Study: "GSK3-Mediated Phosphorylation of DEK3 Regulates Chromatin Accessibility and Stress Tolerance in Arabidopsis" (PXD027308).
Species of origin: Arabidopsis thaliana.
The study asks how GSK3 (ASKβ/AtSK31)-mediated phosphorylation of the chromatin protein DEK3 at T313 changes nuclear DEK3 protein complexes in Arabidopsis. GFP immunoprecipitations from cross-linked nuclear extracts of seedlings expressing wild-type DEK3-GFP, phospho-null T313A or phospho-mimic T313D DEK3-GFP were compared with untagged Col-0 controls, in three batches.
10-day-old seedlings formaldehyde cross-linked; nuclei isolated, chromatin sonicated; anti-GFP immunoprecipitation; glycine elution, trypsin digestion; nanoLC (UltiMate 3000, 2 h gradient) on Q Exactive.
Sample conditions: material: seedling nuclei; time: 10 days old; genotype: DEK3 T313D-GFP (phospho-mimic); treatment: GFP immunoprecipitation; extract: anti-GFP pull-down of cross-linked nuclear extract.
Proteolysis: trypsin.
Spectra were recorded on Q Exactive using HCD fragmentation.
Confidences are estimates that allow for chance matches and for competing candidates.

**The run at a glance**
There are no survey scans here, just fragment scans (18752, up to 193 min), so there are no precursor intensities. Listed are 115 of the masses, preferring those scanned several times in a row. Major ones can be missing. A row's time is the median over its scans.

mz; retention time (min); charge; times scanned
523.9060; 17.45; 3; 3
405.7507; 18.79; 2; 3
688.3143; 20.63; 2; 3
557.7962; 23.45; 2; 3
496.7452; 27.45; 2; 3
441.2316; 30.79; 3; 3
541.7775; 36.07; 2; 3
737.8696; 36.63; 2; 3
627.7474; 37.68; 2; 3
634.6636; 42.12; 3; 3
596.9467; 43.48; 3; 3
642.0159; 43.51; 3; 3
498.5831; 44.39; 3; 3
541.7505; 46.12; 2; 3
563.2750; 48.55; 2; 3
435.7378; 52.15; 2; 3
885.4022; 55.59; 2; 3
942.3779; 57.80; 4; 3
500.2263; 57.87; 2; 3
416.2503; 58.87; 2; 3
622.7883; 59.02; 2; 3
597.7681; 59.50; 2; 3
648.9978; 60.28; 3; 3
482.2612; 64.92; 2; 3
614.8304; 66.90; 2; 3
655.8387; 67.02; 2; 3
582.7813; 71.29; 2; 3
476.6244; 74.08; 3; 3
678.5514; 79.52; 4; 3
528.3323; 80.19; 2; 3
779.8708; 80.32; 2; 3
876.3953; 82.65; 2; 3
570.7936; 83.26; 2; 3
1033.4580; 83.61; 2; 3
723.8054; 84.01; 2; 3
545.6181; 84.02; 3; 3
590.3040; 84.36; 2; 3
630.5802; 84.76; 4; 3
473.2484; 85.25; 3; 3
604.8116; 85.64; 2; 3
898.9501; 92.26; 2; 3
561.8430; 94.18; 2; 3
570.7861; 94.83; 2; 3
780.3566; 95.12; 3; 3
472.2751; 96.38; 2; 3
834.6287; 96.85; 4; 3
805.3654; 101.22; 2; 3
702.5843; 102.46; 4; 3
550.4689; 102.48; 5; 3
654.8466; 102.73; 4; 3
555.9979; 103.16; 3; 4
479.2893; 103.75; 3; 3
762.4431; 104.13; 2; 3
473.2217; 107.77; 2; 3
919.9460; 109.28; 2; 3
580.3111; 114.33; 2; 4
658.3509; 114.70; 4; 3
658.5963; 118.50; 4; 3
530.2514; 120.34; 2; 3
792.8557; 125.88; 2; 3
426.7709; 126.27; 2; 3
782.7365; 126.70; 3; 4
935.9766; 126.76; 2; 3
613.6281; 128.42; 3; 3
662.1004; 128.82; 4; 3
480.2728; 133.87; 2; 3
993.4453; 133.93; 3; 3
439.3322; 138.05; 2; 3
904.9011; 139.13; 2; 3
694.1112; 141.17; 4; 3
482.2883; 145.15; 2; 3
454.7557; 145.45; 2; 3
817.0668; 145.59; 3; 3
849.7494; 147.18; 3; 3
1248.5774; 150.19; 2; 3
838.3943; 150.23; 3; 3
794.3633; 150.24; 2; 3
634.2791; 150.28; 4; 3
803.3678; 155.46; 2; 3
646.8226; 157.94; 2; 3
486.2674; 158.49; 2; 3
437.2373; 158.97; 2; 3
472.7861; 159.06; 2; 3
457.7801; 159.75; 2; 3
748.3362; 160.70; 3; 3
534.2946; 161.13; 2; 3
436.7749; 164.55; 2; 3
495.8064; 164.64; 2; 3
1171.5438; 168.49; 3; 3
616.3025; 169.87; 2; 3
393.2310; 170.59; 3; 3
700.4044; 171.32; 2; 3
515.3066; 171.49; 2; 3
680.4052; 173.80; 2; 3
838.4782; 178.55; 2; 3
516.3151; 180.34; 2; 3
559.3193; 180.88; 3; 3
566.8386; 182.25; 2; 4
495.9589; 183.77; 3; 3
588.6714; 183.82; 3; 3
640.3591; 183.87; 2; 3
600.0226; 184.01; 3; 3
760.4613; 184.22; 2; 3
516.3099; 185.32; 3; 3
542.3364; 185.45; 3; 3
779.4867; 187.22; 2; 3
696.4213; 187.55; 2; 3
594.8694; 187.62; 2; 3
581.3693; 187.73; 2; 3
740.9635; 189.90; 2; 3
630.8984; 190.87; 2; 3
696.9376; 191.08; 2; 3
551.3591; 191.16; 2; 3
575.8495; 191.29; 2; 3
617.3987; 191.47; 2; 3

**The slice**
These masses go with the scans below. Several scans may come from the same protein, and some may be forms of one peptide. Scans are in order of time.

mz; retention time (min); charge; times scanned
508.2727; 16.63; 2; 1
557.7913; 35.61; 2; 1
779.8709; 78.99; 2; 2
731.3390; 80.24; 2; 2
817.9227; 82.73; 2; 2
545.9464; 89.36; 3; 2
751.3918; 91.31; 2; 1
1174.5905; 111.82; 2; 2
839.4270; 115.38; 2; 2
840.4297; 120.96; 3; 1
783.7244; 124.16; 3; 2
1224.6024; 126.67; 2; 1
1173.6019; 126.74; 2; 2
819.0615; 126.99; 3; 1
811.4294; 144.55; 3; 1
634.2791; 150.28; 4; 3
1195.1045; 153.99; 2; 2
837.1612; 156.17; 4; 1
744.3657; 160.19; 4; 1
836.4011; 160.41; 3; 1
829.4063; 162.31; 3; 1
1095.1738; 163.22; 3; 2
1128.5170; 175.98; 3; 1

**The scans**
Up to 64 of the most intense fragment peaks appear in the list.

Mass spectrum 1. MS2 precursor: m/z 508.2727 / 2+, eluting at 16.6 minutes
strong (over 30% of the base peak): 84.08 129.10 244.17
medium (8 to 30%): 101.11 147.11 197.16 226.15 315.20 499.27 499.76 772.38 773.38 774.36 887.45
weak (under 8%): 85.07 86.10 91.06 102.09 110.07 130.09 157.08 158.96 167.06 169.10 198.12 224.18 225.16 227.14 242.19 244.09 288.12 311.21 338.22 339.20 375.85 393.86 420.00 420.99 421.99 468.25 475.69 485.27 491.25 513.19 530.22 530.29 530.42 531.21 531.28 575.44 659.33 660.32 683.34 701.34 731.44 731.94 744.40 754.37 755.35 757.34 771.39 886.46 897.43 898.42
Ions assigned:
m/z 147.11: y1
m/z 244.17: y2
m/z 315.20: y3
m/z 531.28: y5
m/z 660.32: y6
m/z 774.36: y7
m/z 887.45: y8
m/z 242.19: b2
m/z 485.27: b4
m/z 701.34: b6
m/z 772.38: b7
m/z 129.10: y1-H2O
m/z 130.09: y1-NH3
m/z 226.15: y2-H2O
m/z 227.14: y2-NH3
m/z 757.34: y7-NH3
m/z 224.18: b2-H2O
m/z 225.16: b2-NH3
m/z 338.22: b3-H2O
m/z 339.20: b3-NH3
m/z 468.25: b4-NH3
m/z 683.34: b6-H2O
m/z 754.37: b7-H2O
m/z 755.35: b7-NH3
m/z 101.11: a1
m/z 499.27: prec-H2O^2+
m/z 499.76: prec-NH3^2+
m/z 288.12: internal SQ(+0.98)A
m/z 84.08: imm(K-NH3)
m/z 86.10: imm(L/I)
First choice: KLNESQ(+0.98)APK 98%
From: Immunoglobulin G-binding protein A (spa, P38507, Staphylococcus aureus), a common contaminant

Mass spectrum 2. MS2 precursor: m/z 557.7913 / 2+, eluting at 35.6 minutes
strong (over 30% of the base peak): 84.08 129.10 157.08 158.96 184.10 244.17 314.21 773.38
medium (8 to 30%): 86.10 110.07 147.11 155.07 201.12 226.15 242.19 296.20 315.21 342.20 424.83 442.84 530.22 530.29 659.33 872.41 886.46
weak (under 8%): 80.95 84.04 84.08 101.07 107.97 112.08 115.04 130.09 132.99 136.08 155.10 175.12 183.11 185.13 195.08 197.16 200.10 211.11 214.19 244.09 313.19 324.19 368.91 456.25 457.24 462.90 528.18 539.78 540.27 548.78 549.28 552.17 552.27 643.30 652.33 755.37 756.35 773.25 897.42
Relative to scan 1, the neutral mass is about 99.04 Da heavier. Shared peaks include scan 1's y1, y2 and y3.
Ions assigned:
m/z 147.11: y1
m/z 244.17: y2
m/z 315.21: y3
m/z 530.29: y5
m/z 659.33: y6
m/z 773.38: y7
m/z 886.46: y8
m/z 342.20: b2
m/z 456.25: b3
m/z 129.10: y1-H2O
m/z 130.09: y1-NH3
m/z 226.15: y2-H2O
m/z 755.37: y7-H2O
m/z 756.35: y7-NH3
m/z 324.19: b2-H2O
m/z 201.12: a1
m/z 314.21: a2
m/z 548.78: prec-H2O^2+
m/z 549.28: prec-NH3^2+
m/z 200.10: internal QA
m/z 244.09: internal NE
m/z 84.04: imm(E-H2O)
m/z 84.08: imm(K-NH3)
m/z 86.10: imm(L/I)
m/z 101.07: imm(Q)
First choice: K(+100.02)LNESQAPK 90%
From: Immunoglobulin G-binding protein A (spa, P38507, Staphylococcus aureus), a common contaminant

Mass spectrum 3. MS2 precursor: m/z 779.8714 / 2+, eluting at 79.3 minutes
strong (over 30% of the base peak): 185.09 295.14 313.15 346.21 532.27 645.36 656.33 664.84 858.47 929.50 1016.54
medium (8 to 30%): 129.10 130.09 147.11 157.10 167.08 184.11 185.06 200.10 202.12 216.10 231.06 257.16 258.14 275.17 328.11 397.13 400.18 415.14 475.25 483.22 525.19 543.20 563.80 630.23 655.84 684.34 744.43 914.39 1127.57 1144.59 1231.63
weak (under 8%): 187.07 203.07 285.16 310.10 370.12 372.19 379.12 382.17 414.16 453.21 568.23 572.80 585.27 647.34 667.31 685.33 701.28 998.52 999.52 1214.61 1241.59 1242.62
Ions assigned:
m/z 147.11: y1
m/z 275.17: y2
m/z 346.21: y3
m/z 475.25: y4
m/z 532.27: y5
m/z 645.36: y6
m/z 744.43: y7
m/z 858.47: y8
m/z 929.50: y9
m/z 1016.54: y10
m/z 1144.59: y11
m/z 572.80: y11^2+
m/z 1231.63: y12
m/z 664.84: y13^2+
m/z 231.06: b2
m/z 328.11: b3
m/z 415.14: b4
m/z 543.20: b5
m/z 630.23: b6
m/z 701.28: b7
m/z 914.39: b9
m/z 129.10: y1-H2O
m/z 130.09: y1-NH3
m/z 257.16: y2-H2O
m/z 258.14: y2-NH3
m/z 1127.57: y11-NH3
m/z 563.80: y11-H2O^2+
m/z 655.84: y13-H2O^2+
m/z 656.33: y13-NH3^2+
m/z 310.10: b3-H2O
m/z 397.13: b4-H2O
m/z 525.19: b5-H2O
m/z 203.07: a2
m/z 157.10: internal PS-CO
m/z 167.08: internal PS-H2O
m/z 185.09: internal PS
m/z 187.07: internal GE
m/z 200.10: internal AQ
m/z 216.10: internal SQ
m/z 285.16: internal ANV
m/z 295.14: internal PSQ-H2O
m/z 313.15: internal PSQ
m/z 372.19: internal SANV
m/z 400.18: internal PSQS
m/z 585.27: internal PSQSAN
First choice: DDPSQSANVLGEAQK 99%
From: Immunoglobulin G-binding protein A (spa, P38507, Staphylococcus aureus), a common contaminant

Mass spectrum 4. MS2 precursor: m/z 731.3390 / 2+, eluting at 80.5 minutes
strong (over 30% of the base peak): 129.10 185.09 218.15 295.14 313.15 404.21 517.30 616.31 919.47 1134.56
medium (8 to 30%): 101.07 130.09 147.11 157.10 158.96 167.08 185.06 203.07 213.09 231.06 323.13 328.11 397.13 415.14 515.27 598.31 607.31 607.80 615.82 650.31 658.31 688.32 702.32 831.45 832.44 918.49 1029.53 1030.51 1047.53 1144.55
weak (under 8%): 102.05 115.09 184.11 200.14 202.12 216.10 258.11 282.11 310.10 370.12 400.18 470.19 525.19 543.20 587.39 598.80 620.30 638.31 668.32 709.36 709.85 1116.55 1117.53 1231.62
Ions assigned:
m/z 147.11: y1
m/z 218.15: y2
m/z 404.21: y4
m/z 517.30: y5
m/z 832.44: y8
m/z 919.47: y9
m/z 1047.53: y10
m/z 1134.56: y11
m/z 1231.62: y12
m/z 616.31: y12^2+
m/z 231.06: b2
m/z 328.11: b3
m/z 415.14: b4
m/z 543.20: b5
m/z 129.10: y1-H2O
m/z 130.09: y1-NH3
m/z 200.14: y2-H2O
m/z 1029.53: y10-H2O
m/z 1030.51: y10-NH3
m/z 1116.55: y11-H2O
m/z 1117.53: y11-NH3
m/z 607.31: y12-H2O^2+
m/z 607.80: y12-NH3^2+
m/z 310.10: b3-H2O
m/z 397.13: b4-H2O
m/z 525.19: b5-H2O
m/z 203.07: a2
m/z 157.10: internal PS-CO
m/z 167.08: internal PS-H2O
m/z 185.09: internal PS
m/z 213.09: internal DP
m/z 216.10: internal SQ
m/z 258.11: internal GEA
m/z 295.14: internal PSQ-H2O
m/z 313.15: internal PSQ
m/z 400.18: internal PSQS
m/z 101.07: imm(Q)
m/z 102.05: imm(E)
First choice: DDPSQSTN(+0.98)VLGEAK 95%
From: Immunoglobulin G-binding protein A (spa, P38507, Staphylococcus aureus), a common contaminant

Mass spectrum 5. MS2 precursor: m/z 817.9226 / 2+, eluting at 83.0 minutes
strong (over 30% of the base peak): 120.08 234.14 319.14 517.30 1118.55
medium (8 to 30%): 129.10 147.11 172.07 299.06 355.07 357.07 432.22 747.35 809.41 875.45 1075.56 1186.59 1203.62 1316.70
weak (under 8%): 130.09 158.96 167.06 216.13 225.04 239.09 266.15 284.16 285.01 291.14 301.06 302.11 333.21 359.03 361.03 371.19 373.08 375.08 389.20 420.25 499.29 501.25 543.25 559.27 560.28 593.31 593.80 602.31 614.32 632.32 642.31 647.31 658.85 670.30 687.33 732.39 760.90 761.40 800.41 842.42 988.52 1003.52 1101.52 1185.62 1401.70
Ions assigned:
m/z 147.11: y1
m/z 234.14: y2
m/z 333.21: y3
m/z 420.25: y4
m/z 517.30: y5
m/z 632.32: y6
m/z 747.35: y7
m/z 875.45: y8
m/z 988.52: y9
m/z 1075.56: y10
m/z 1203.62: y11
m/z 602.31: y11^2+
m/z 1316.70: y12
m/z 658.85: y12^2+
m/z 732.39: y13^2+
m/z 760.90: y14^2+
m/z 172.07: b2
m/z 319.14: b3
m/z 432.22: b4
m/z 560.28: b5
m/z 647.31: b6
m/z 1003.52: b9
m/z 1118.55: b10
m/z 1401.70: b13
m/z 129.10: y1-H2O
m/z 130.09: y1-NH3
m/z 216.13: y2-H2O
m/z 499.29: y5-H2O
m/z 1186.59: y11-NH3
m/z 593.31: y11-H2O^2+
m/z 593.80: y11-NH3^2+
m/z 302.11: b3-NH3
m/z 543.25: b5-NH3
m/z 1101.52: b10-NH3
m/z 291.14: a3
m/z 809.41: prec-NH3^2+
m/z 266.15: internal PSV-H2O
m/z 284.16: internal PSV
m/z 371.19: internal PSVS
m/z 120.08: imm(F)
m/z 761.40: y14^2+ 13C
First choice: NGFIQSLKDDPSVSK 99%
From: Immunoglobulin G-binding protein A (spa, P38507, Staphylococcus aureus), a common contaminant

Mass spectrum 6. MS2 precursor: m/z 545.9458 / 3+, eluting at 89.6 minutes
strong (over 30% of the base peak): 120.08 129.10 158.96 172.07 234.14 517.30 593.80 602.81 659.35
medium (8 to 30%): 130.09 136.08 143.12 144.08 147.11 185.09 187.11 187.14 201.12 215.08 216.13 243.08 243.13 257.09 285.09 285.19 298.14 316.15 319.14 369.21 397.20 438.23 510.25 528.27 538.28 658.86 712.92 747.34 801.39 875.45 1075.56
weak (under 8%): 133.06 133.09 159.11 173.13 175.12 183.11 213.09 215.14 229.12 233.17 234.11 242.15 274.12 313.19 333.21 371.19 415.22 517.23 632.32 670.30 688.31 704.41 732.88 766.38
Relative to scan 5, this peptide measures about 0.98 Da heavier. Shared peaks include that scan's y1, y2, y3, y5, y6, y7, y8 and y10. Shifted by that mass, divided by the ion's charge: scan 5's y11^2+ to 602.81, y12^2+ to 659.35, y13^2+ to 732.88.
Ions assigned:
m/z 147.11: y1
m/z 234.14: y2
m/z 333.21: y3
m/z 517.30: y5
m/z 632.32: y6
m/z 747.34: y7
m/z 875.45: y8
m/z 438.23: y8^2+
m/z 1075.56: y10
m/z 538.28: y10^2+
m/z 602.81: y11^2+
m/z 659.35: y12^2+
m/z 732.88: y13^2+
m/z 172.07: b2
m/z 319.14: b3
m/z 129.10: y1-H2O
m/z 130.09: y1-NH3
m/z 216.13: y2-H2O
m/z 593.80: y11-H2O^2+
m/z 144.08: a2
m/z 159.11: internal SV-CO
m/z 173.13: internal SL-CO
m/z 183.11: internal SL-H2O
m/z 185.09: internal PS
m/z 187.11: internal SV
m/z 201.12: internal SL
m/z 213.09: internal DP
m/z 215.14: internal IQ(+0.98)-CO
m/z 243.13: internal IQ(+0.98)
m/z 371.19: internal PSVS
m/z 120.08: imm(F)
First choice: NGFIQ(+0.98)SLKDDPSVSK 99%
From: Immunoglobulin G-binding protein A (spa, P38507, Staphylococcus aureus), a common contaminant

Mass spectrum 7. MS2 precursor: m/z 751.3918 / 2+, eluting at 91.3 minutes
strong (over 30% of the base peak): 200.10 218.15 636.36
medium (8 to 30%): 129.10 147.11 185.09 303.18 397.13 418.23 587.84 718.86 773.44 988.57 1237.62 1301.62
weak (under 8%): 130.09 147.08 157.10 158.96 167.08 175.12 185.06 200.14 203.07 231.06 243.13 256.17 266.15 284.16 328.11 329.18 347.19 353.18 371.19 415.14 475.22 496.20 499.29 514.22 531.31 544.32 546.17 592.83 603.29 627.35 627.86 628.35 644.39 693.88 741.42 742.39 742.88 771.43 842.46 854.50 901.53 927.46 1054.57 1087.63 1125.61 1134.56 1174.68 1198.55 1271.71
Ions assigned:
m/z 147.11: y1
m/z 218.15: y2
m/z 347.19: y3
m/z 418.23: y4
m/z 531.31: y5
m/z 644.39: y6
m/z 773.44: y7
m/z 901.53: y8
m/z 988.57: y9
m/z 1087.63: y10
m/z 544.32: y10^2+
m/z 587.84: y11^2+
m/z 1271.71: y12
m/z 636.36: y12^2+
m/z 693.88: y13^2+
m/z 231.06: b2
m/z 328.11: b3
m/z 415.14: b4
m/z 514.22: b5
m/z 129.10: y1-H2O
m/z 130.09: y1-NH3
m/z 200.14: y2-H2O
m/z 329.18: y3-H2O
m/z 627.35: y12-H2O^2+
m/z 397.13: b4-H2O
m/z 496.20: b5-H2O
m/z 203.07: a2
m/z 742.39: prec-H2O^2+
m/z 742.88: prec-NH3^2+
m/z 157.10: internal PS-CO
m/z 167.08: internal PS-H2O
m/z 185.09: internal PS
m/z 243.13: internal EI
m/z 266.15: internal PSV-H2O
m/z 284.16: internal PSV
m/z 371.19: internal PSVS
m/z 499.29: internal PSVSK
m/z 627.86: y12-H2O^2+ 13C
First choice: DDPSVSKEILAEAK 99%
From: Immunoglobulin G-binding protein A (spa, P38507, Staphylococcus aureus), a common contaminant

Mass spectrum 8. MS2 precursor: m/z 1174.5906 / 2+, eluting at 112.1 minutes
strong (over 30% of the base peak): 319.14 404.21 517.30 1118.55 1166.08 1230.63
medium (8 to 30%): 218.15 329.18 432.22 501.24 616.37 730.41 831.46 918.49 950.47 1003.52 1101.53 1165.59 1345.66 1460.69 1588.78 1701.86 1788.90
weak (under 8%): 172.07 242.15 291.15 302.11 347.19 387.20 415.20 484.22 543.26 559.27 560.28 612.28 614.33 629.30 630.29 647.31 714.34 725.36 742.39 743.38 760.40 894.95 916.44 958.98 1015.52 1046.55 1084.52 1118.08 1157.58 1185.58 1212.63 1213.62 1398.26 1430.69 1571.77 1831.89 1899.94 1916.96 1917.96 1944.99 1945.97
Against scan 4, this peptide measures about 886.50 Da heavier. Shared peaks include that scan's y2, y4 and y5.
Ions assigned:
m/z 218.15: y2
m/z 347.19: y3
m/z 404.21: y4
m/z 517.30: y5
m/z 616.37: y6
m/z 730.41: y7
m/z 831.46: y8
m/z 918.49: y9
m/z 1046.55: y10
m/z 1230.63: y12
m/z 1345.66: y13
m/z 1460.69: y14
m/z 1588.78: y15
m/z 1701.86: y16
m/z 1788.90: y17
m/z 894.95: y17^2+
m/z 1916.96: y18
m/z 958.98: y18^2+
m/z 1015.52: y19^2+
m/z 172.07: b2
m/z 319.14: b3
m/z 432.22: b4
m/z 560.28: b5
m/z 647.31: b6
m/z 760.40: b7
m/z 1003.52: b9
m/z 1118.55: b10
m/z 1430.69: b13
m/z 1831.89: b17
m/z 916.44: b17^2+
m/z 1101.53: b21^2+
m/z 329.18: y3-H2O
m/z 1212.63: y12-H2O
m/z 1213.62: y12-NH3
m/z 1899.94: y18-NH3
m/z 950.47: y18-NH3^2+
m/z 302.11: b3-NH3
m/z 415.20: b4-NH3
m/z 543.26: b5-NH3
m/z 629.30: b6-H2O
m/z 630.29: b6-NH3
m/z 742.39: b7-H2O
m/z 743.38: b7-NH3
m/z 291.15: a3
m/z 1165.59: prec-H2O^2+
m/z 1166.08: prec-NH3^2+
m/z 242.15: internal IQ
m/z 1917.96: y18 13C
First choice: NGFIQSLKDDPSQSTNVLGEAK 99%
From: Immunoglobulin G-binding protein A (spa, P38507, Staphylococcus aureus), a common contaminant

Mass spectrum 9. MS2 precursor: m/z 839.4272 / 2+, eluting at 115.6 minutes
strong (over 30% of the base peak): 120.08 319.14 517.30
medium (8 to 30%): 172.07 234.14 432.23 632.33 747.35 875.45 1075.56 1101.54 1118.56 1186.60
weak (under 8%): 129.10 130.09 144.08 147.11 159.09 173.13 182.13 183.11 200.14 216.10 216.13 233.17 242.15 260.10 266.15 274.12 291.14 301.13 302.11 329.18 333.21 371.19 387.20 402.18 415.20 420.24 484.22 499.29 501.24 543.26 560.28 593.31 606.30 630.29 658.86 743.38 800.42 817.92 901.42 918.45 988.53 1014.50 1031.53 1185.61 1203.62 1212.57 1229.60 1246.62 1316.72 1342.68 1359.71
Against scan 5, the neutral mass is about 43.01 Da heavier. Recurring here: scan 5's b5, y1, y2, y3, y4, y5, y6 and y7. Moved by the same mass: scan 5's y8 to 918.45, y9 to 1031.53, y10 to 1118.56, y11 to 1246.62, y12 to 1359.71.
Ions assigned:
m/z 147.11: y1
m/z 234.14: y2
m/z 333.21: y3
m/z 420.24: y4
m/z 517.30: y5
m/z 632.33: y6
m/z 747.35: y7
m/z 918.45: y8
m/z 1031.53: y9
m/z 1118.56: y10
m/z 1246.62: y11
m/z 1359.71: y12
m/z 172.07: b2
m/z 319.14: b3
m/z 432.23: b4
m/z 560.28: b5
m/z 129.10: y1-H2O
m/z 130.09: y1-NH3
m/z 216.13: y2-H2O
m/z 499.29: y5-H2O
m/z 901.42: y8-NH3
m/z 1014.50: y9-NH3
m/z 1101.54: y10-NH3
m/z 1229.60: y11-NH3
m/z 1342.68: y12-NH3
m/z 301.13: b3-H2O
m/z 302.11: b3-NH3
m/z 415.20: b4-NH3
m/z 543.26: b5-NH3
m/z 630.29: b6-NH3
m/z 144.08: a2
m/z 291.14: a3
m/z 216.10: internal QS
m/z 242.15: internal IQ
m/z 329.18: internal IQS
m/z 371.19: internal PSVS
m/z 120.08: imm(F)
First choice: NGFIQSLK(+43.01)DDPSVSK 90%
From: Immunoglobulin G-binding protein A (spa, P38507, Staphylococcus aureus), a common contaminant

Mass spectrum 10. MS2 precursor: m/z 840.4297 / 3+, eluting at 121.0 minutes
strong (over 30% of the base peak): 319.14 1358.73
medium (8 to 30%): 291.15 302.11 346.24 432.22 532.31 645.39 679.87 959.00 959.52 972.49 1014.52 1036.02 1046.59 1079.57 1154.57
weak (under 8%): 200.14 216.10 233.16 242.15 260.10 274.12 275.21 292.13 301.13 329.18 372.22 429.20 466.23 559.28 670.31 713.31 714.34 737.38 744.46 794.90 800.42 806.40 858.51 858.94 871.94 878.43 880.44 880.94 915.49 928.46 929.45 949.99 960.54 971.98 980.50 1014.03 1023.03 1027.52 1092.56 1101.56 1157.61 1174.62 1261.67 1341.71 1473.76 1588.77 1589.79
Compared with scan 8, the neutral mass is about 171.10 Da heavier. Shared peaks include that scan's b3 and b4. Moved by the same mass, divided by the ion's charge: scan 8's y17^2+ to 980.50 (y18^2+ here).
Ions assigned:
m/z 275.21: y2
m/z 346.24: y3
m/z 532.31: y5
m/z 645.39: y6
m/z 744.46: y7
m/z 858.51: y8
m/z 1046.59: y10
m/z 1261.67: y12
m/z 1358.73: y13
m/z 679.87: y13^2+
m/z 1473.76: y14
m/z 737.38: y14^2+
m/z 1588.77: y15
m/z 794.90: y15^2+
m/z 880.44: y16^2+
m/z 980.50: y18^2+
m/z 319.14: b3
m/z 432.22: b4
m/z 1157.61: y11-NH3
m/z 1341.71: y13-NH3
m/z 871.94: y16-NH3^2+
m/z 928.46: y17-NH3^2+
m/z 971.98: y18-NH3^2+
m/z 1036.02: y19-NH3^2+
m/z 1092.56: y20-NH3^2+
m/z 301.13: b3-H2O
m/z 302.11: b3-NH3
m/z 291.15: a3
m/z 200.14: internal AK
m/z 216.10: internal QS
m/z 242.15: internal IQ
m/z 329.18: internal IQS
m/z 372.22: internal SLK(+43.01)
m/z 880.94: y16^2+ 13C
m/z 972.49: y18-NH3^2+ 13C
First choice: NGFIQSLK(+43.01)DDPSQSTNVLGEAKK 85%
From: Immunoglobulin G-binding protein A (spa, P38507, Staphylococcus aureus), a common contaminant

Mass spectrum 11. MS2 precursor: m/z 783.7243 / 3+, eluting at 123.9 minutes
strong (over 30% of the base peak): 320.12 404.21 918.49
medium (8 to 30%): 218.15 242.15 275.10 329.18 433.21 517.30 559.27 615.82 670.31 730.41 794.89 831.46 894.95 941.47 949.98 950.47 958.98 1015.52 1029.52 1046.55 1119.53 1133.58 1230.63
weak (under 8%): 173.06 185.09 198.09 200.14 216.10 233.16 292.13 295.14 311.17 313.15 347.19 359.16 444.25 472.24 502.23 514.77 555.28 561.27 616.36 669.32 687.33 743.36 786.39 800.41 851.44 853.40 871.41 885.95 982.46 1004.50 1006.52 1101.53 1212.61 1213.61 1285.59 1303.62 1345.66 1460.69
Compared with scan 8, the neutral mass is about 0.98 Da heavier. Shared peaks include that scan's y9, y10, y12, y13, y14, y17^2+, y18^2+ and y19^2+. Shifted by that mass: that scan's b2 to 173.06, b3 to 320.12, b4 to 433.21, b5 to 561.27, b9 to 1004.50.
Ions assigned:
m/z 218.15: y2
m/z 347.19: y3
m/z 404.21: y4
m/z 517.30: y5
m/z 616.36: y6
m/z 730.41: y7
m/z 831.46: y8
m/z 918.49: y9
m/z 1046.55: y10
m/z 1133.58: y11
m/z 1230.63: y12
m/z 615.82: y12^2+
m/z 1345.66: y13
m/z 1460.69: y14
m/z 794.89: y15^2+
m/z 851.44: y16^2+
m/z 894.95: y17^2+
m/z 958.98: y18^2+
m/z 1015.52: y19^2+
m/z 173.06: b2
m/z 320.12: b3
m/z 433.21: b4
m/z 561.27: b5
m/z 1004.50: b9
m/z 1119.53: b10
m/z 1303.62: b12
m/z 200.14: y2-H2O
m/z 329.18: y3-H2O
m/z 1029.52: y10-NH3
m/z 514.77: y10-H2O^2+
m/z 1212.61: y12-H2O
m/z 1213.61: y12-NH3
m/z 885.95: y17-H2O^2+
m/z 949.98: y18-H2O^2+
m/z 950.47: y18-NH3^2+
m/z 1006.52: y19-H2O^2+
m/z 1101.53: b10-H2O
m/z 292.13: a3
m/z 185.09: internal PS
m/z 198.09: internal QS-H2O
m/z 216.10: internal QS
m/z 242.15: internal IQ
m/z 295.14: internal PSQ-H2O
m/z 313.15: internal PSQ
m/z 359.16: internal KDD
m/z 444.25: internal SLKD
m/z 472.24: internal LKDD
First choice: N(+0.98)GFIQSLKDDPSQSTNVLGEAK 98%
From: Immunoglobulin G-binding protein A (spa, P38507, Staphylococcus aureus), a common contaminant

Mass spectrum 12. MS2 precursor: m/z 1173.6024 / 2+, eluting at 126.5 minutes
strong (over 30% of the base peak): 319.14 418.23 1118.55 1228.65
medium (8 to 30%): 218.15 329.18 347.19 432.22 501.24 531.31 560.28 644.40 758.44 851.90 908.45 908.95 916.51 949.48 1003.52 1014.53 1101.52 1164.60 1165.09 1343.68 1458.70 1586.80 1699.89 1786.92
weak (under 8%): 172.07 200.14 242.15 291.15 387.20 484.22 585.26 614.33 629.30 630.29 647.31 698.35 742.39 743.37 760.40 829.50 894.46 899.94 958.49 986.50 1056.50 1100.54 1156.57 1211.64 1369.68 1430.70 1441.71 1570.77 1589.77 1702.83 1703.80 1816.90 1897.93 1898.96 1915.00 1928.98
Ions assigned:
m/z 218.15: y2
m/z 347.19: y3
m/z 418.23: y4
m/z 531.31: y5
m/z 644.40: y6
m/z 758.44: y7
m/z 916.51: y9
m/z 1228.65: y12
m/z 1343.68: y13
m/z 1458.70: y14
m/z 1586.80: y15
m/z 1699.89: y16
m/z 1786.92: y17
m/z 1014.53: y19^2+
m/z 172.07: b2
m/z 319.14: b3
m/z 432.22: b4
m/z 560.28: b5
m/z 647.31: b6
m/z 760.40: b7
m/z 1003.52: b9
m/z 1118.55: b10
m/z 1430.70: b13
m/z 851.90: b16^2+
m/z 908.45: b17^2+
m/z 1928.98: b18
m/z 1100.54: b21^2+
m/z 200.14: y2-H2O
m/z 329.18: y3-H2O
m/z 949.48: y18-NH3^2+
m/z 629.30: b6-H2O
m/z 630.29: b6-NH3
m/z 742.39: b7-H2O
m/z 743.37: b7-NH3
m/z 986.50: b9-NH3
m/z 1101.52: b10-NH3
m/z 899.94: b17-NH3^2+
m/z 291.15: a3
m/z 1164.60: prec-H2O^2+
m/z 1165.09: prec-NH3^2+
m/z 242.15: internal IQ
m/z 585.26: internal PSQSAN
m/z 908.95: b17^2+ 13C
First choice: NGFIQSLKDDPSQSANLLAEAK 99%
From: Immunoglobulin G-binding protein A (spa, P38507, Staphylococcus aureus), a common contaminant

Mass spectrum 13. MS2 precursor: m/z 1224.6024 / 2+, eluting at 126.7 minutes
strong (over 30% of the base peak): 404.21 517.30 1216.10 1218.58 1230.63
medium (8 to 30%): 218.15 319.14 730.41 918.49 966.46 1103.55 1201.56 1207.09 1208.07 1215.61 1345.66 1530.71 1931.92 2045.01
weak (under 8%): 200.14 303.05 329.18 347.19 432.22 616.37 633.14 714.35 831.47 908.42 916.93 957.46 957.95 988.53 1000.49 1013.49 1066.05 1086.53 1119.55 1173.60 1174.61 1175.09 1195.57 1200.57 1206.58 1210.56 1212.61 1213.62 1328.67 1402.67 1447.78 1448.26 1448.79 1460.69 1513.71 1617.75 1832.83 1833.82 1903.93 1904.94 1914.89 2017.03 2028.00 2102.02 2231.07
Ions assigned: no ion series assigned
First choice: unidentified

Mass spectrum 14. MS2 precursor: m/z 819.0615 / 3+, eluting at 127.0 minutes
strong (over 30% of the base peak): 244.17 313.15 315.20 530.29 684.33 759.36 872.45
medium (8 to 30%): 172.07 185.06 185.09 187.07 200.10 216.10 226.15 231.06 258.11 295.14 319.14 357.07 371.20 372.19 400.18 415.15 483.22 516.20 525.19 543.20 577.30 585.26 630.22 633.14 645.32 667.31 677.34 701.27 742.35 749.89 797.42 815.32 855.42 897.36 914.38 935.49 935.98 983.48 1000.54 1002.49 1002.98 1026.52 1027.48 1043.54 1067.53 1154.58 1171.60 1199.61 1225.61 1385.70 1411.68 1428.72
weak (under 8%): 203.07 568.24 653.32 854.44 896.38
Against scan 3, the neutral mass is about 896.43 Da heavier. Recurring here: scan 3's b2, b4, b7 and b9. Moved by the same mass: scan 3's y1 to 1043.54 (y9 here), y2 to 1171.60 (y10 here).
Ions assigned:
m/z 244.17: y2
m/z 315.20: y3
m/z 530.29: y5
m/z 645.32: y6
m/z 759.36: y7
m/z 872.45: y8
m/z 1043.54: y9
m/z 1171.60: y10
m/z 231.06: b2
m/z 415.15: b4
m/z 701.27: b7
m/z 815.32: b8
m/z 914.38: b9
m/z 226.15: y2-H2O
m/z 854.44: y8-H2O
m/z 855.42: y8-NH3
m/z 1026.52: y9-NH3
m/z 1154.58: y10-NH3
m/z 577.30: y10-H2O^2+
m/z 1225.61: y11-NH3
m/z 677.34: y12-H2O^2+
m/z 1411.68: y13-NH3
m/z 525.19: b5-H2O
m/z 896.38: b9-H2O
m/z 897.36: b9-NH3
m/z 203.07: a2
m/z 185.09: internal PS
m/z 187.07: internal GE
m/z 200.10: internal AQ
m/z 216.10: internal SQ
m/z 258.11: internal GEA
m/z 295.14: internal PSQ-H2O
m/z 313.15: internal PSQ
m/z 372.19: internal SANV
m/z 400.18: internal PSQS
m/z 585.26: internal PSQSAN
First choice: DDPSQSANVLGEAQK(+43.01)LNDSQAPK 90%
From: Immunoglobulin G-binding protein A (spa, P38507, Staphylococcus aureus), a common contaminant

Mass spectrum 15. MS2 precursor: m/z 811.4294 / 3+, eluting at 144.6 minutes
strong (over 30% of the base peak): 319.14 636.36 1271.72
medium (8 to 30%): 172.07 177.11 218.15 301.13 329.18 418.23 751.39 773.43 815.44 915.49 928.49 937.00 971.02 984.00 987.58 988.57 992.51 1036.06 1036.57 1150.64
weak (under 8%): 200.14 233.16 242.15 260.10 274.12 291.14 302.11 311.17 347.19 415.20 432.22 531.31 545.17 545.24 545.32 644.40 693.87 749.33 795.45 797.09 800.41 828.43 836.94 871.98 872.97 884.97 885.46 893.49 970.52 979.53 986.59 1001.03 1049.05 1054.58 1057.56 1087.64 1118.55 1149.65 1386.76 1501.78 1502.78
Compared with scan 9, the neutral mass is about 754.43 Da heavier. Recurring here: that scan's b2, b3 and b4. Shifted by that mass: scan 9's y2 to 988.57 (y9 here), y3 to 1087.64 (y10 here), y5 to 1271.72 (y12 here), y6 to 1386.76 (y13 here), y7 to 1501.78 (y14 here).
Ions assigned:
m/z 218.15: y2
m/z 347.19: y3
m/z 418.23: y4
m/z 531.31: y5
m/z 644.40: y6
m/z 773.43: y7
m/z 988.57: y9
m/z 1087.64: y10
m/z 1271.72: y12
m/z 636.36: y12^2+
m/z 1386.76: y13
m/z 693.87: y13^2+
m/z 1501.78: y14
m/z 751.39: y14^2+
m/z 836.94: y15^2+
m/z 893.49: y16^2+
m/z 937.00: y17^2+
m/z 1001.03: y18^2+
m/z 1057.56: y19^2+
m/z 172.07: b2
m/z 319.14: b3
m/z 432.22: b4
m/z 200.14: y2-H2O
m/z 329.18: y3-H2O
m/z 828.43: y15-NH3^2+
m/z 884.97: y16-NH3^2+
m/z 928.49: y17-NH3^2+
m/z 992.51: y18-NH3^2+
m/z 1049.05: y19-NH3^2+
m/z 301.13: b3-H2O
m/z 302.11: b3-NH3
m/z 415.20: b4-NH3
m/z 291.14: a3
m/z 242.15: internal IQ
m/z 885.46: y16-NH3^2+ 13C
m/z 1502.78: y14 13C
First choice: NGFIQSLK(+43.01)DDPSVSKEILAEAK 90%
From: Immunoglobulin G-binding protein A (spa, P38507, Staphylococcus aureus), a common contaminant

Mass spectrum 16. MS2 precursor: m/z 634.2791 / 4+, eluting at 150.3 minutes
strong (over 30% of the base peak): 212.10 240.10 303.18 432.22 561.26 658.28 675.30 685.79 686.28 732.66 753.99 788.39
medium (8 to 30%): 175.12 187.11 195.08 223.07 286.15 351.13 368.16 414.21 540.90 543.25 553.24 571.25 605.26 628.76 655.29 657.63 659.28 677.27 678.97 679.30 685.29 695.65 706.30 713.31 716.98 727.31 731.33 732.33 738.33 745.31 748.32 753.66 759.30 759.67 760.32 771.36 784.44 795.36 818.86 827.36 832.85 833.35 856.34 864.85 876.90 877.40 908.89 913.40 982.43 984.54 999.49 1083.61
Ions assigned:
m/z 175.12: y1
m/z 303.18: y2
m/z 432.22: y3
m/z 561.26: y4
m/z 675.30: y5
m/z 788.39: y6
m/z 999.49: y8
m/z 827.36: y13^2+
m/z 908.89: y14^2+
m/z 982.43: y15^2+
m/z 571.25: b5
m/z 286.15: y2-NH3
m/z 414.21: y3-H2O
m/z 543.25: y4-H2O
m/z 658.28: y5-NH3
m/z 771.36: y6-NH3
m/z 795.36: y13-CH4SO^2+
m/z 818.86: y13-NH3^2+
m/z 876.90: y14-CH4SO^2+
m/z 240.10: b2-H2O
m/z 368.16: b3-H2O
m/z 553.24: b5-H2O
m/z 212.10: internal PN
m/z 877.40: y14-CH4SO^2+ 13C
First choice: EQQNAFYEILNM(+15.99)PNLNEEQR plus a calcium ion in place of two protons (+37.947 Da), site not determined 90%
From: Immunoglobulin G-binding protein A (spa, P38507, Staphylococcus aureus), a common contaminant

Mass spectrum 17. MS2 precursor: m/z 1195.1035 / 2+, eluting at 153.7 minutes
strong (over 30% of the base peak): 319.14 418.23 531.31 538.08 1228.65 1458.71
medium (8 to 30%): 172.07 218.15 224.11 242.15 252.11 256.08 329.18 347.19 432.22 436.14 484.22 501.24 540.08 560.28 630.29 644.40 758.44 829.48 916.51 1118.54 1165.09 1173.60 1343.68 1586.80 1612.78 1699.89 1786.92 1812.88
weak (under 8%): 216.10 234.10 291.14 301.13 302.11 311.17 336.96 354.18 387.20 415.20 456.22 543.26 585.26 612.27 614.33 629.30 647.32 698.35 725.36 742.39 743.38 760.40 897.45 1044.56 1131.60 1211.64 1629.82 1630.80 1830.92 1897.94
Against scan 12, the neutral mass is about 43.00 Da heavier. Shared peaks include scan 12's y4, y5, y6, y7, y9, y12, y13 and y14.
Ions assigned:
m/z 218.15: y2
m/z 347.19: y3
m/z 418.23: y4
m/z 531.31: y5
m/z 644.40: y6
m/z 758.44: y7
m/z 829.48: y8
m/z 916.51: y9
m/z 1044.56: y10
m/z 1131.60: y11
m/z 1228.65: y12
m/z 1343.68: y13
m/z 1458.71: y14
m/z 172.07: b2
m/z 319.14: b3
m/z 432.22: b4
m/z 560.28: b5
m/z 647.32: b6
m/z 760.40: b7
m/z 329.18: y3-H2O
m/z 1211.64: y12-NH3
m/z 1612.78: y15-NH3
m/z 1812.88: y17-NH3
m/z 301.13: b3-H2O
m/z 302.11: b3-NH3
m/z 415.20: b4-NH3
m/z 543.26: b5-NH3
m/z 629.30: b6-H2O
m/z 630.29: b6-NH3
m/z 742.39: b7-H2O
m/z 291.14: a3
m/z 216.10: internal QS
m/z 242.15: internal IQ
m/z 585.26: internal PSQSAN
First choice: NGFIQSLK(+43.01)DDPSQSANLLAEAK 90%
From: Immunoglobulin G-binding protein A (spa, P38507, Staphylococcus aureus), a common contaminant

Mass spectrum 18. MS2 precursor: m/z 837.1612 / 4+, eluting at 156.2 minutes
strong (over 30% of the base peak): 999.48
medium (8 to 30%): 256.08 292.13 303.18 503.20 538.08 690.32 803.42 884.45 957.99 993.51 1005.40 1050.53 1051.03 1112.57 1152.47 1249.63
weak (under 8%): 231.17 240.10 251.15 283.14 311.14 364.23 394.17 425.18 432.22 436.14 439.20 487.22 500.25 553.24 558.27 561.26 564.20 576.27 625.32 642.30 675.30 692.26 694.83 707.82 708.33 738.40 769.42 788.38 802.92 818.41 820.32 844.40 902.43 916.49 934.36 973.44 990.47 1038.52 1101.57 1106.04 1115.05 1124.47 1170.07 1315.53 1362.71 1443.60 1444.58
Ions assigned:
m/z 303.18: y2
m/z 432.22: y3
m/z 561.26: y4
m/z 675.30: y5
m/z 788.38: y6
m/z 902.43: y7
m/z 999.48: y8
m/z 500.25: y8^2+
m/z 1112.57: y9
m/z 1249.63: y10
m/z 1362.71: y11
m/z 738.40: y12^2+
m/z 802.92: y13^2+
m/z 884.45: y14^2+
m/z 957.99: y15^2+
m/z 993.51: y16^2+
m/z 1050.53: y17^2+
m/z 576.27: b5
m/z 690.32: b6
m/z 990.47: b8
m/z 1106.04: y18-NH3^2+
m/z 1170.07: y19-NH3^2+
m/z 558.27: b5-H2O
m/z 844.40: b7-NH3
m/z 973.44: b8-NH3
m/z 487.22: b8-NH3^2+
m/z 707.82: b12-NH3^2+
m/z 251.15: internal LH
m/z 283.14: internal FY-CO
m/z 311.14: internal FY
m/z 364.23: internal ILH
m/z 708.33: b12-NH3^2+ 13C
m/z 803.42: y13^2+ 13C
m/z 1051.03: y17^2+ 13C
First choice: ADNKFNK(+43.01)EQQNAFYEILHLPNLNEEQR 90%
From: Immunoglobulin G-binding protein A (spa, P38507, Staphylococcus aureus), a common contaminant

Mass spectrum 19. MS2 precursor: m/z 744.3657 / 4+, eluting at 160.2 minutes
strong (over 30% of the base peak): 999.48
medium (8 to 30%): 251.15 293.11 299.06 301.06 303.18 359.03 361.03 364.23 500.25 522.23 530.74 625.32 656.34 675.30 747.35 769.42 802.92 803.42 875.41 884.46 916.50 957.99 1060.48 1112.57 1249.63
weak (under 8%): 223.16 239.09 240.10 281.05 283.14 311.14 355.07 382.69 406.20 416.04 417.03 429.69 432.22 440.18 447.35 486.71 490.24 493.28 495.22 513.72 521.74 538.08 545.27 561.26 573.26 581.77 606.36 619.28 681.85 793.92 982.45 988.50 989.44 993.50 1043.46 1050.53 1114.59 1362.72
Against scan 18, this peptide measures about 371.18 Da lighter. Recurring here: that scan's y9, y10, y11, y13^2+, y14^2+, y15^2+, y16^2+ and y17^2+.
Ions assigned:
m/z 303.18: y2
m/z 432.22: y3
m/z 561.26: y4
m/z 675.30: y5
m/z 999.48: y8
m/z 500.25: y8^2+
m/z 1112.57: y9
m/z 1249.63: y10
m/z 625.32: y10^2+
m/z 1362.72: y11
m/z 681.85: y11^2+
m/z 802.92: y13^2+
m/z 884.46: y14^2+
m/z 957.99: y15^2+
m/z 993.50: y16^2+
m/z 1050.53: y17^2+
m/z 989.44: b7
m/z 495.22: b7^2+
m/z 1060.48: b8
m/z 530.74: b8^2+
m/z 982.45: y8-NH3
m/z 793.92: y13-H2O^2+
m/z 486.71: b7-NH3^2+
m/z 521.74: b8-H2O^2+
m/z 522.23: b8-NH3^2+
m/z 223.16: internal LH-CO
m/z 251.15: internal LH
m/z 283.14: internal FY-CO
m/z 293.11: internal YE
m/z 311.14: internal FY
m/z 364.23: internal ILH
m/z 406.20: internal YEI
m/z 440.18: internal FYE
m/z 493.28: internal EILH
First choice: FNK(+100.02)EQQNAFYEILHLPNLNEEQR 70%
From: Immunoglobulin G-binding protein A (spa, P38507, Staphylococcus aureus), a common contaminant, if the peptide is right

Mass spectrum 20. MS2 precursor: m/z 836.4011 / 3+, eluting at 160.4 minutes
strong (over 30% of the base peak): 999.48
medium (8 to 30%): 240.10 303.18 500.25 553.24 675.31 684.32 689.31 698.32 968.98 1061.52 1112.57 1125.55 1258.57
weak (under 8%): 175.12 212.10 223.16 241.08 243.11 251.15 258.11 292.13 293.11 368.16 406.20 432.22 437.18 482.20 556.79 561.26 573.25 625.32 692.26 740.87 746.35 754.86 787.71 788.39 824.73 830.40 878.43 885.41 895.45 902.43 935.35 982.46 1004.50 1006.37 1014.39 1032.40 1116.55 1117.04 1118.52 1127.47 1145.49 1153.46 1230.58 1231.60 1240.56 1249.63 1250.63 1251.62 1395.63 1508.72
Against scan 18, this peptide measures about 838.43 Da lighter. Recurring here: scan 18's y4, y5, y6, y7, y8, y8^2+, y9 and y10.
Ions assigned:
m/z 175.12: y1
m/z 303.18: y2
m/z 432.22: y3
m/z 561.26: y4
m/z 675.31: y5
m/z 788.39: y6
m/z 902.43: y7
m/z 999.48: y8
m/z 500.25: y8^2+
m/z 1112.57: y9
m/z 556.79: y9^2+
m/z 1249.63: y10
m/z 625.32: y10^2+
m/z 895.45: y14^2+
m/z 968.98: y15^2+
m/z 1004.50: y16^2+
m/z 1061.52: y17^2+
m/z 1125.55: y18^2+
m/z 258.11: b2
m/z 1032.40: b8
m/z 1145.49: b9
m/z 1258.57: b10
m/z 1395.63: b11
m/z 698.32: b11^2+
m/z 1508.72: b12
m/z 754.86: b12^2+
m/z 885.41: y7-NH3
m/z 982.46: y8-NH3
m/z 1116.55: y18-H2O^2+
m/z 1117.04: y18-NH3^2+
m/z 240.10: b2-H2O
m/z 241.08: b2-NH3
m/z 368.16: b3-H2O
m/z 482.20: b4-H2O
m/z 553.24: b5-H2O
m/z 1014.39: b8-H2O
m/z 1127.47: b9-H2O
m/z 1240.56: b10-H2O
m/z 689.31: b11-H2O^2+
m/z 746.35: b12-NH3^2+
m/z 1230.58: a10
m/z 830.40: prec-H2O^3+
m/z 212.10: internal PN
m/z 223.16: internal LH-CO
m/z 243.11: internal QN
m/z 251.15: internal LH
m/z 1250.63: y10 13C
m/z 1251.62: y10 13C2
First choice: EQQNAFYEILHLPNLNEEQR, carrying a sodium ion in place of a proton (+21.982 Da) at an undetermined site 90%
From: Immunoglobulin G-binding protein A (spa, P38507, Staphylococcus aureus), a common contaminant

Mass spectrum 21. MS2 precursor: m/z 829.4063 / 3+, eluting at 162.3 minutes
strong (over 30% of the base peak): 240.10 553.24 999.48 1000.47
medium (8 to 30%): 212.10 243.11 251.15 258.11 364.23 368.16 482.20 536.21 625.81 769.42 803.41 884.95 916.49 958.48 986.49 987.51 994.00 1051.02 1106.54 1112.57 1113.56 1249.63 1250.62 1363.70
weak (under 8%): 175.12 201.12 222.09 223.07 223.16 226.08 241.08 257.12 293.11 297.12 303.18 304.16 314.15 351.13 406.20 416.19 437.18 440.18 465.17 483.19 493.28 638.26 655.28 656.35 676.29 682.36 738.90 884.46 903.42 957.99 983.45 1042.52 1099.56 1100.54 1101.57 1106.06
Against scan 20, this peptide measures about 20.98 Da lighter. The peaks in common include scan 20's b2, y1 and y2. Moved by the same mass, divided by the ion's charge: that scan's y14^2+ to 884.95, y15^2+ to 958.48, y16^2+ to 994.00, y17^2+ to 1051.02.
Ions assigned:
m/z 175.12: y1
m/z 303.18: y2
m/z 676.29: y5
m/z 903.42: y7
m/z 1000.47: y8
m/z 1113.56: y9
m/z 1250.62: y10
m/z 625.81: y10^2+
m/z 1363.70: y11
m/z 682.36: y11^2+
m/z 738.90: y12^2+
m/z 803.41: y13^2+
m/z 884.95: y14^2+
m/z 958.48: y15^2+
m/z 994.00: y16^2+
m/z 1051.02: y17^2+
m/z 258.11: b2
m/z 983.45: y8-NH3
m/z 1042.52: y17-NH3^2+
m/z 1106.54: y18-NH3^2+
m/z 240.10: b2-H2O
m/z 241.08: b2-NH3
m/z 368.16: b3-H2O
m/z 482.20: b4-H2O
m/z 483.19: b4-NH3
m/z 553.24: b5-H2O
m/z 212.10: internal PN
m/z 223.16: internal LH-CO
m/z 243.11: internal QN
m/z 251.15: internal LH
m/z 257.12: internal QQ
m/z 293.11: internal YE
m/z 314.15: internal QNA
m/z 364.23: internal ILH
m/z 406.20: internal YEI
m/z 493.28: internal EILH
First choice: EQQNAFYEILHLPNLN(+0.98)EEQR 55% or EQQNAFYEILHLPNLNEEQ(+0.98)R 40%
Too few site-determining ions to place the modification firmly.
From: Immunoglobulin G-binding protein A (spa, P38507, Staphylococcus aureus), a common contaminant

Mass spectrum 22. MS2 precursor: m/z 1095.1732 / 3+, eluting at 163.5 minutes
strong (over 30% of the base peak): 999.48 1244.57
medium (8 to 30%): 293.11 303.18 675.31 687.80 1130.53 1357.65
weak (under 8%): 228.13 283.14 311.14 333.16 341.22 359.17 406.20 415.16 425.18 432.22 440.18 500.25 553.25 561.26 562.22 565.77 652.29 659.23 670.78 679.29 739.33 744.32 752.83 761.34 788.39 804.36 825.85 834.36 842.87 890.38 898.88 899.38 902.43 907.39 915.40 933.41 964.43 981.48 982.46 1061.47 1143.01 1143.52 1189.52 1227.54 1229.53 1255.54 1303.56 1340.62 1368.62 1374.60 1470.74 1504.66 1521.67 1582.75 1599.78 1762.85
Compared with scan 16, this peptide measures about 749.41 Da heavier. Shared peaks include that scan's y2, y3, y4, y5, y6 and y8.
Ions assigned:
m/z 303.18: y2
m/z 432.22: y3
m/z 561.26: y4
m/z 675.31: y5
m/z 788.39: y6
m/z 902.43: y7
m/z 999.48: y8
m/z 500.25: y8^2+
m/z 1130.53: y9
m/z 565.77: y9^2+
m/z 1244.57: y10
m/z 1357.65: y11
m/z 1470.74: y12
m/z 1599.78: y13
m/z 1762.85: y14
m/z 415.16: b4
m/z 562.22: b5
m/z 804.36: b7
m/z 933.41: b8
m/z 1061.47: b9
m/z 1189.52: b10
m/z 1303.56: b11
m/z 652.29: b11^2+
m/z 1374.60: b12
m/z 687.80: b12^2+
m/z 1521.67: b13
m/z 761.34: b13^2+
m/z 842.87: b14^2+
m/z 907.39: b15^2+
m/z 1143.01: b19^2+
m/z 981.48: y8-H2O
m/z 982.46: y8-NH3
m/z 1227.54: y10-NH3
m/z 1340.62: y11-NH3
m/z 1582.75: y13-NH3
m/z 915.40: b8-H2O
m/z 679.29: b12-NH3^2+
m/z 752.83: b13-NH3^2+
m/z 834.36: b14-NH3^2+
m/z 898.88: b15-NH3^2+
m/z 228.13: internal LN
m/z 283.14: internal FY-CO
m/z 293.11: internal YE
m/z 311.14: internal FY
m/z 333.16: internal NAF
m/z 341.22: internal ILN
m/z 359.17: internal LNM
m/z 406.20: internal YEI
m/z 440.18: internal FYE
m/z 899.38: b15-NH3^2+ 13C
m/z 1143.52: b19^2+ 13C
First choice: ADNNFNKEQQNAFYEILNMPNLNEEQR 99%
From: Immunoglobulin G-binding protein A (spa, P38507, Staphylococcus aureus), a common contaminant

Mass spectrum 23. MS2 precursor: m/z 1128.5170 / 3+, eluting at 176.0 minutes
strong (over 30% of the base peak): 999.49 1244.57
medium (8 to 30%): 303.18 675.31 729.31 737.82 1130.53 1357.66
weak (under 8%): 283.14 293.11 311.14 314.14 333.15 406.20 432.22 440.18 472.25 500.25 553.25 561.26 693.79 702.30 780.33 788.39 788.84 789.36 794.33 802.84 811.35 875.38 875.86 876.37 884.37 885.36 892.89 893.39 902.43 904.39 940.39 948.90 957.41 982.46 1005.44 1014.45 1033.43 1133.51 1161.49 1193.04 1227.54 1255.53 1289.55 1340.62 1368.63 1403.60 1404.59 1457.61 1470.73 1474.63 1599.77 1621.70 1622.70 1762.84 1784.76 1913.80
Ions assigned: no ion series assigned
First choice: none found

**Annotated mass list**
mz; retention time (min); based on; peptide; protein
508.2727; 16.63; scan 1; KLNESQ(+0.98)APK; spa of Staphylococcus aureus, a contaminant
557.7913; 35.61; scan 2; K(+100.02)LNESQAPK; spa of Staphylococcus aureus, a contaminant
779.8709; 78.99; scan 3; DDPSQSANVLGEAQK; spa of Staphylococcus aureus, a contaminant
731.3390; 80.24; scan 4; DDPSQSTN(+0.98)VLGEAK; spa of Staphylococcus aureus, a contaminant
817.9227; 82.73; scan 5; NGFIQSLKDDPSVSK; spa of Staphylococcus aureus, a contaminant
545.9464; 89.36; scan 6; NGFIQ(+0.98)SLKDDPSVSK; spa of Staphylococcus aureus, a contaminant
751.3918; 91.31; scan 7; DDPSVSKEILAEAK; spa of Staphylococcus aureus, a contaminant
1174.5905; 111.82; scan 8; NGFIQSLKDDPSQSTNVLGEAK; spa of Staphylococcus aureus, a contaminant
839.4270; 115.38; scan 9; NGFIQSLK(+43.01)DDPSVSK; spa of Staphylococcus aureus, a contaminant
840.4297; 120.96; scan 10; NGFIQSLK(+43.01)DDPSQSTNVLGEAKK; spa of Staphylococcus aureus, a contaminant
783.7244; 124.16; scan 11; N(+0.98)GFIQSLKDDPSQSTNVLGEAK; spa of Staphylococcus aureus, a contaminant
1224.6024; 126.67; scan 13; unknown; -
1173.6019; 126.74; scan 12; NGFIQSLKDDPSQSANLLAEAK; spa of Staphylococcus aureus, a contaminant
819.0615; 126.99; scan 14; DDPSQSANVLGEAQK(+43.01)LNDSQAPK; spa of Staphylococcus aureus, a contaminant
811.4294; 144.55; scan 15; NGFIQSLK(+43.01)DDPSVSKEILAEAK; spa of Staphylococcus aureus, a contaminant
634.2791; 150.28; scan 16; EQQNAFYEILNM(+15.99)PNLNEEQR with a calcium ion in place of two protons (+37.947 Da) (unlocalised); spa of Staphylococcus aureus, a contaminant
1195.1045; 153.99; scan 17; NGFIQSLK(+43.01)DDPSQSANLLAEAK; spa of Staphylococcus aureus, a contaminant
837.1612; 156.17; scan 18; ADNKFNK(+43.01)EQQNAFYEILHLPNLNEEQR; spa of Staphylococcus aureus, a contaminant
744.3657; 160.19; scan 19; FNK(+100.02)EQQNAFYEILHLPNLNEEQR (uncertain); spa of Staphylococcus aureus, a contaminant, if the peptide is right
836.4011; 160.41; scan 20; EQQNAFYEILHLPNLNEEQR with a sodium ion in place of a proton (+21.982 Da) (unlocalised); spa of Staphylococcus aureus, a contaminant
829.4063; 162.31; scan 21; EQQNAFYEILHLPNLN(+0.98)EEQR (site uncertain); spa of Staphylococcus aureus, a contaminant
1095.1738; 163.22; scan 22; ADNNFNKEQQNAFYEILNMPNLNEEQR; spa of Staphylococcus aureus, a contaminant
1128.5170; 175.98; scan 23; unknown; -

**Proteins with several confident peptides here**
- Scans 1, 2, 3, 4, 5, 6, 7, 8, 9, 10, 11, 12, 14, 15, 16, 17, 18, 20, 21 and 22: 14 peptides of Immunoglobulin G-binding protein A (spa, P38507, Staphylococcus aureus), a common contaminant. These scans cover residues 70-92, 123-202, 212-238 and 297-318 of its 508 residues. Scan 19 may belong here too.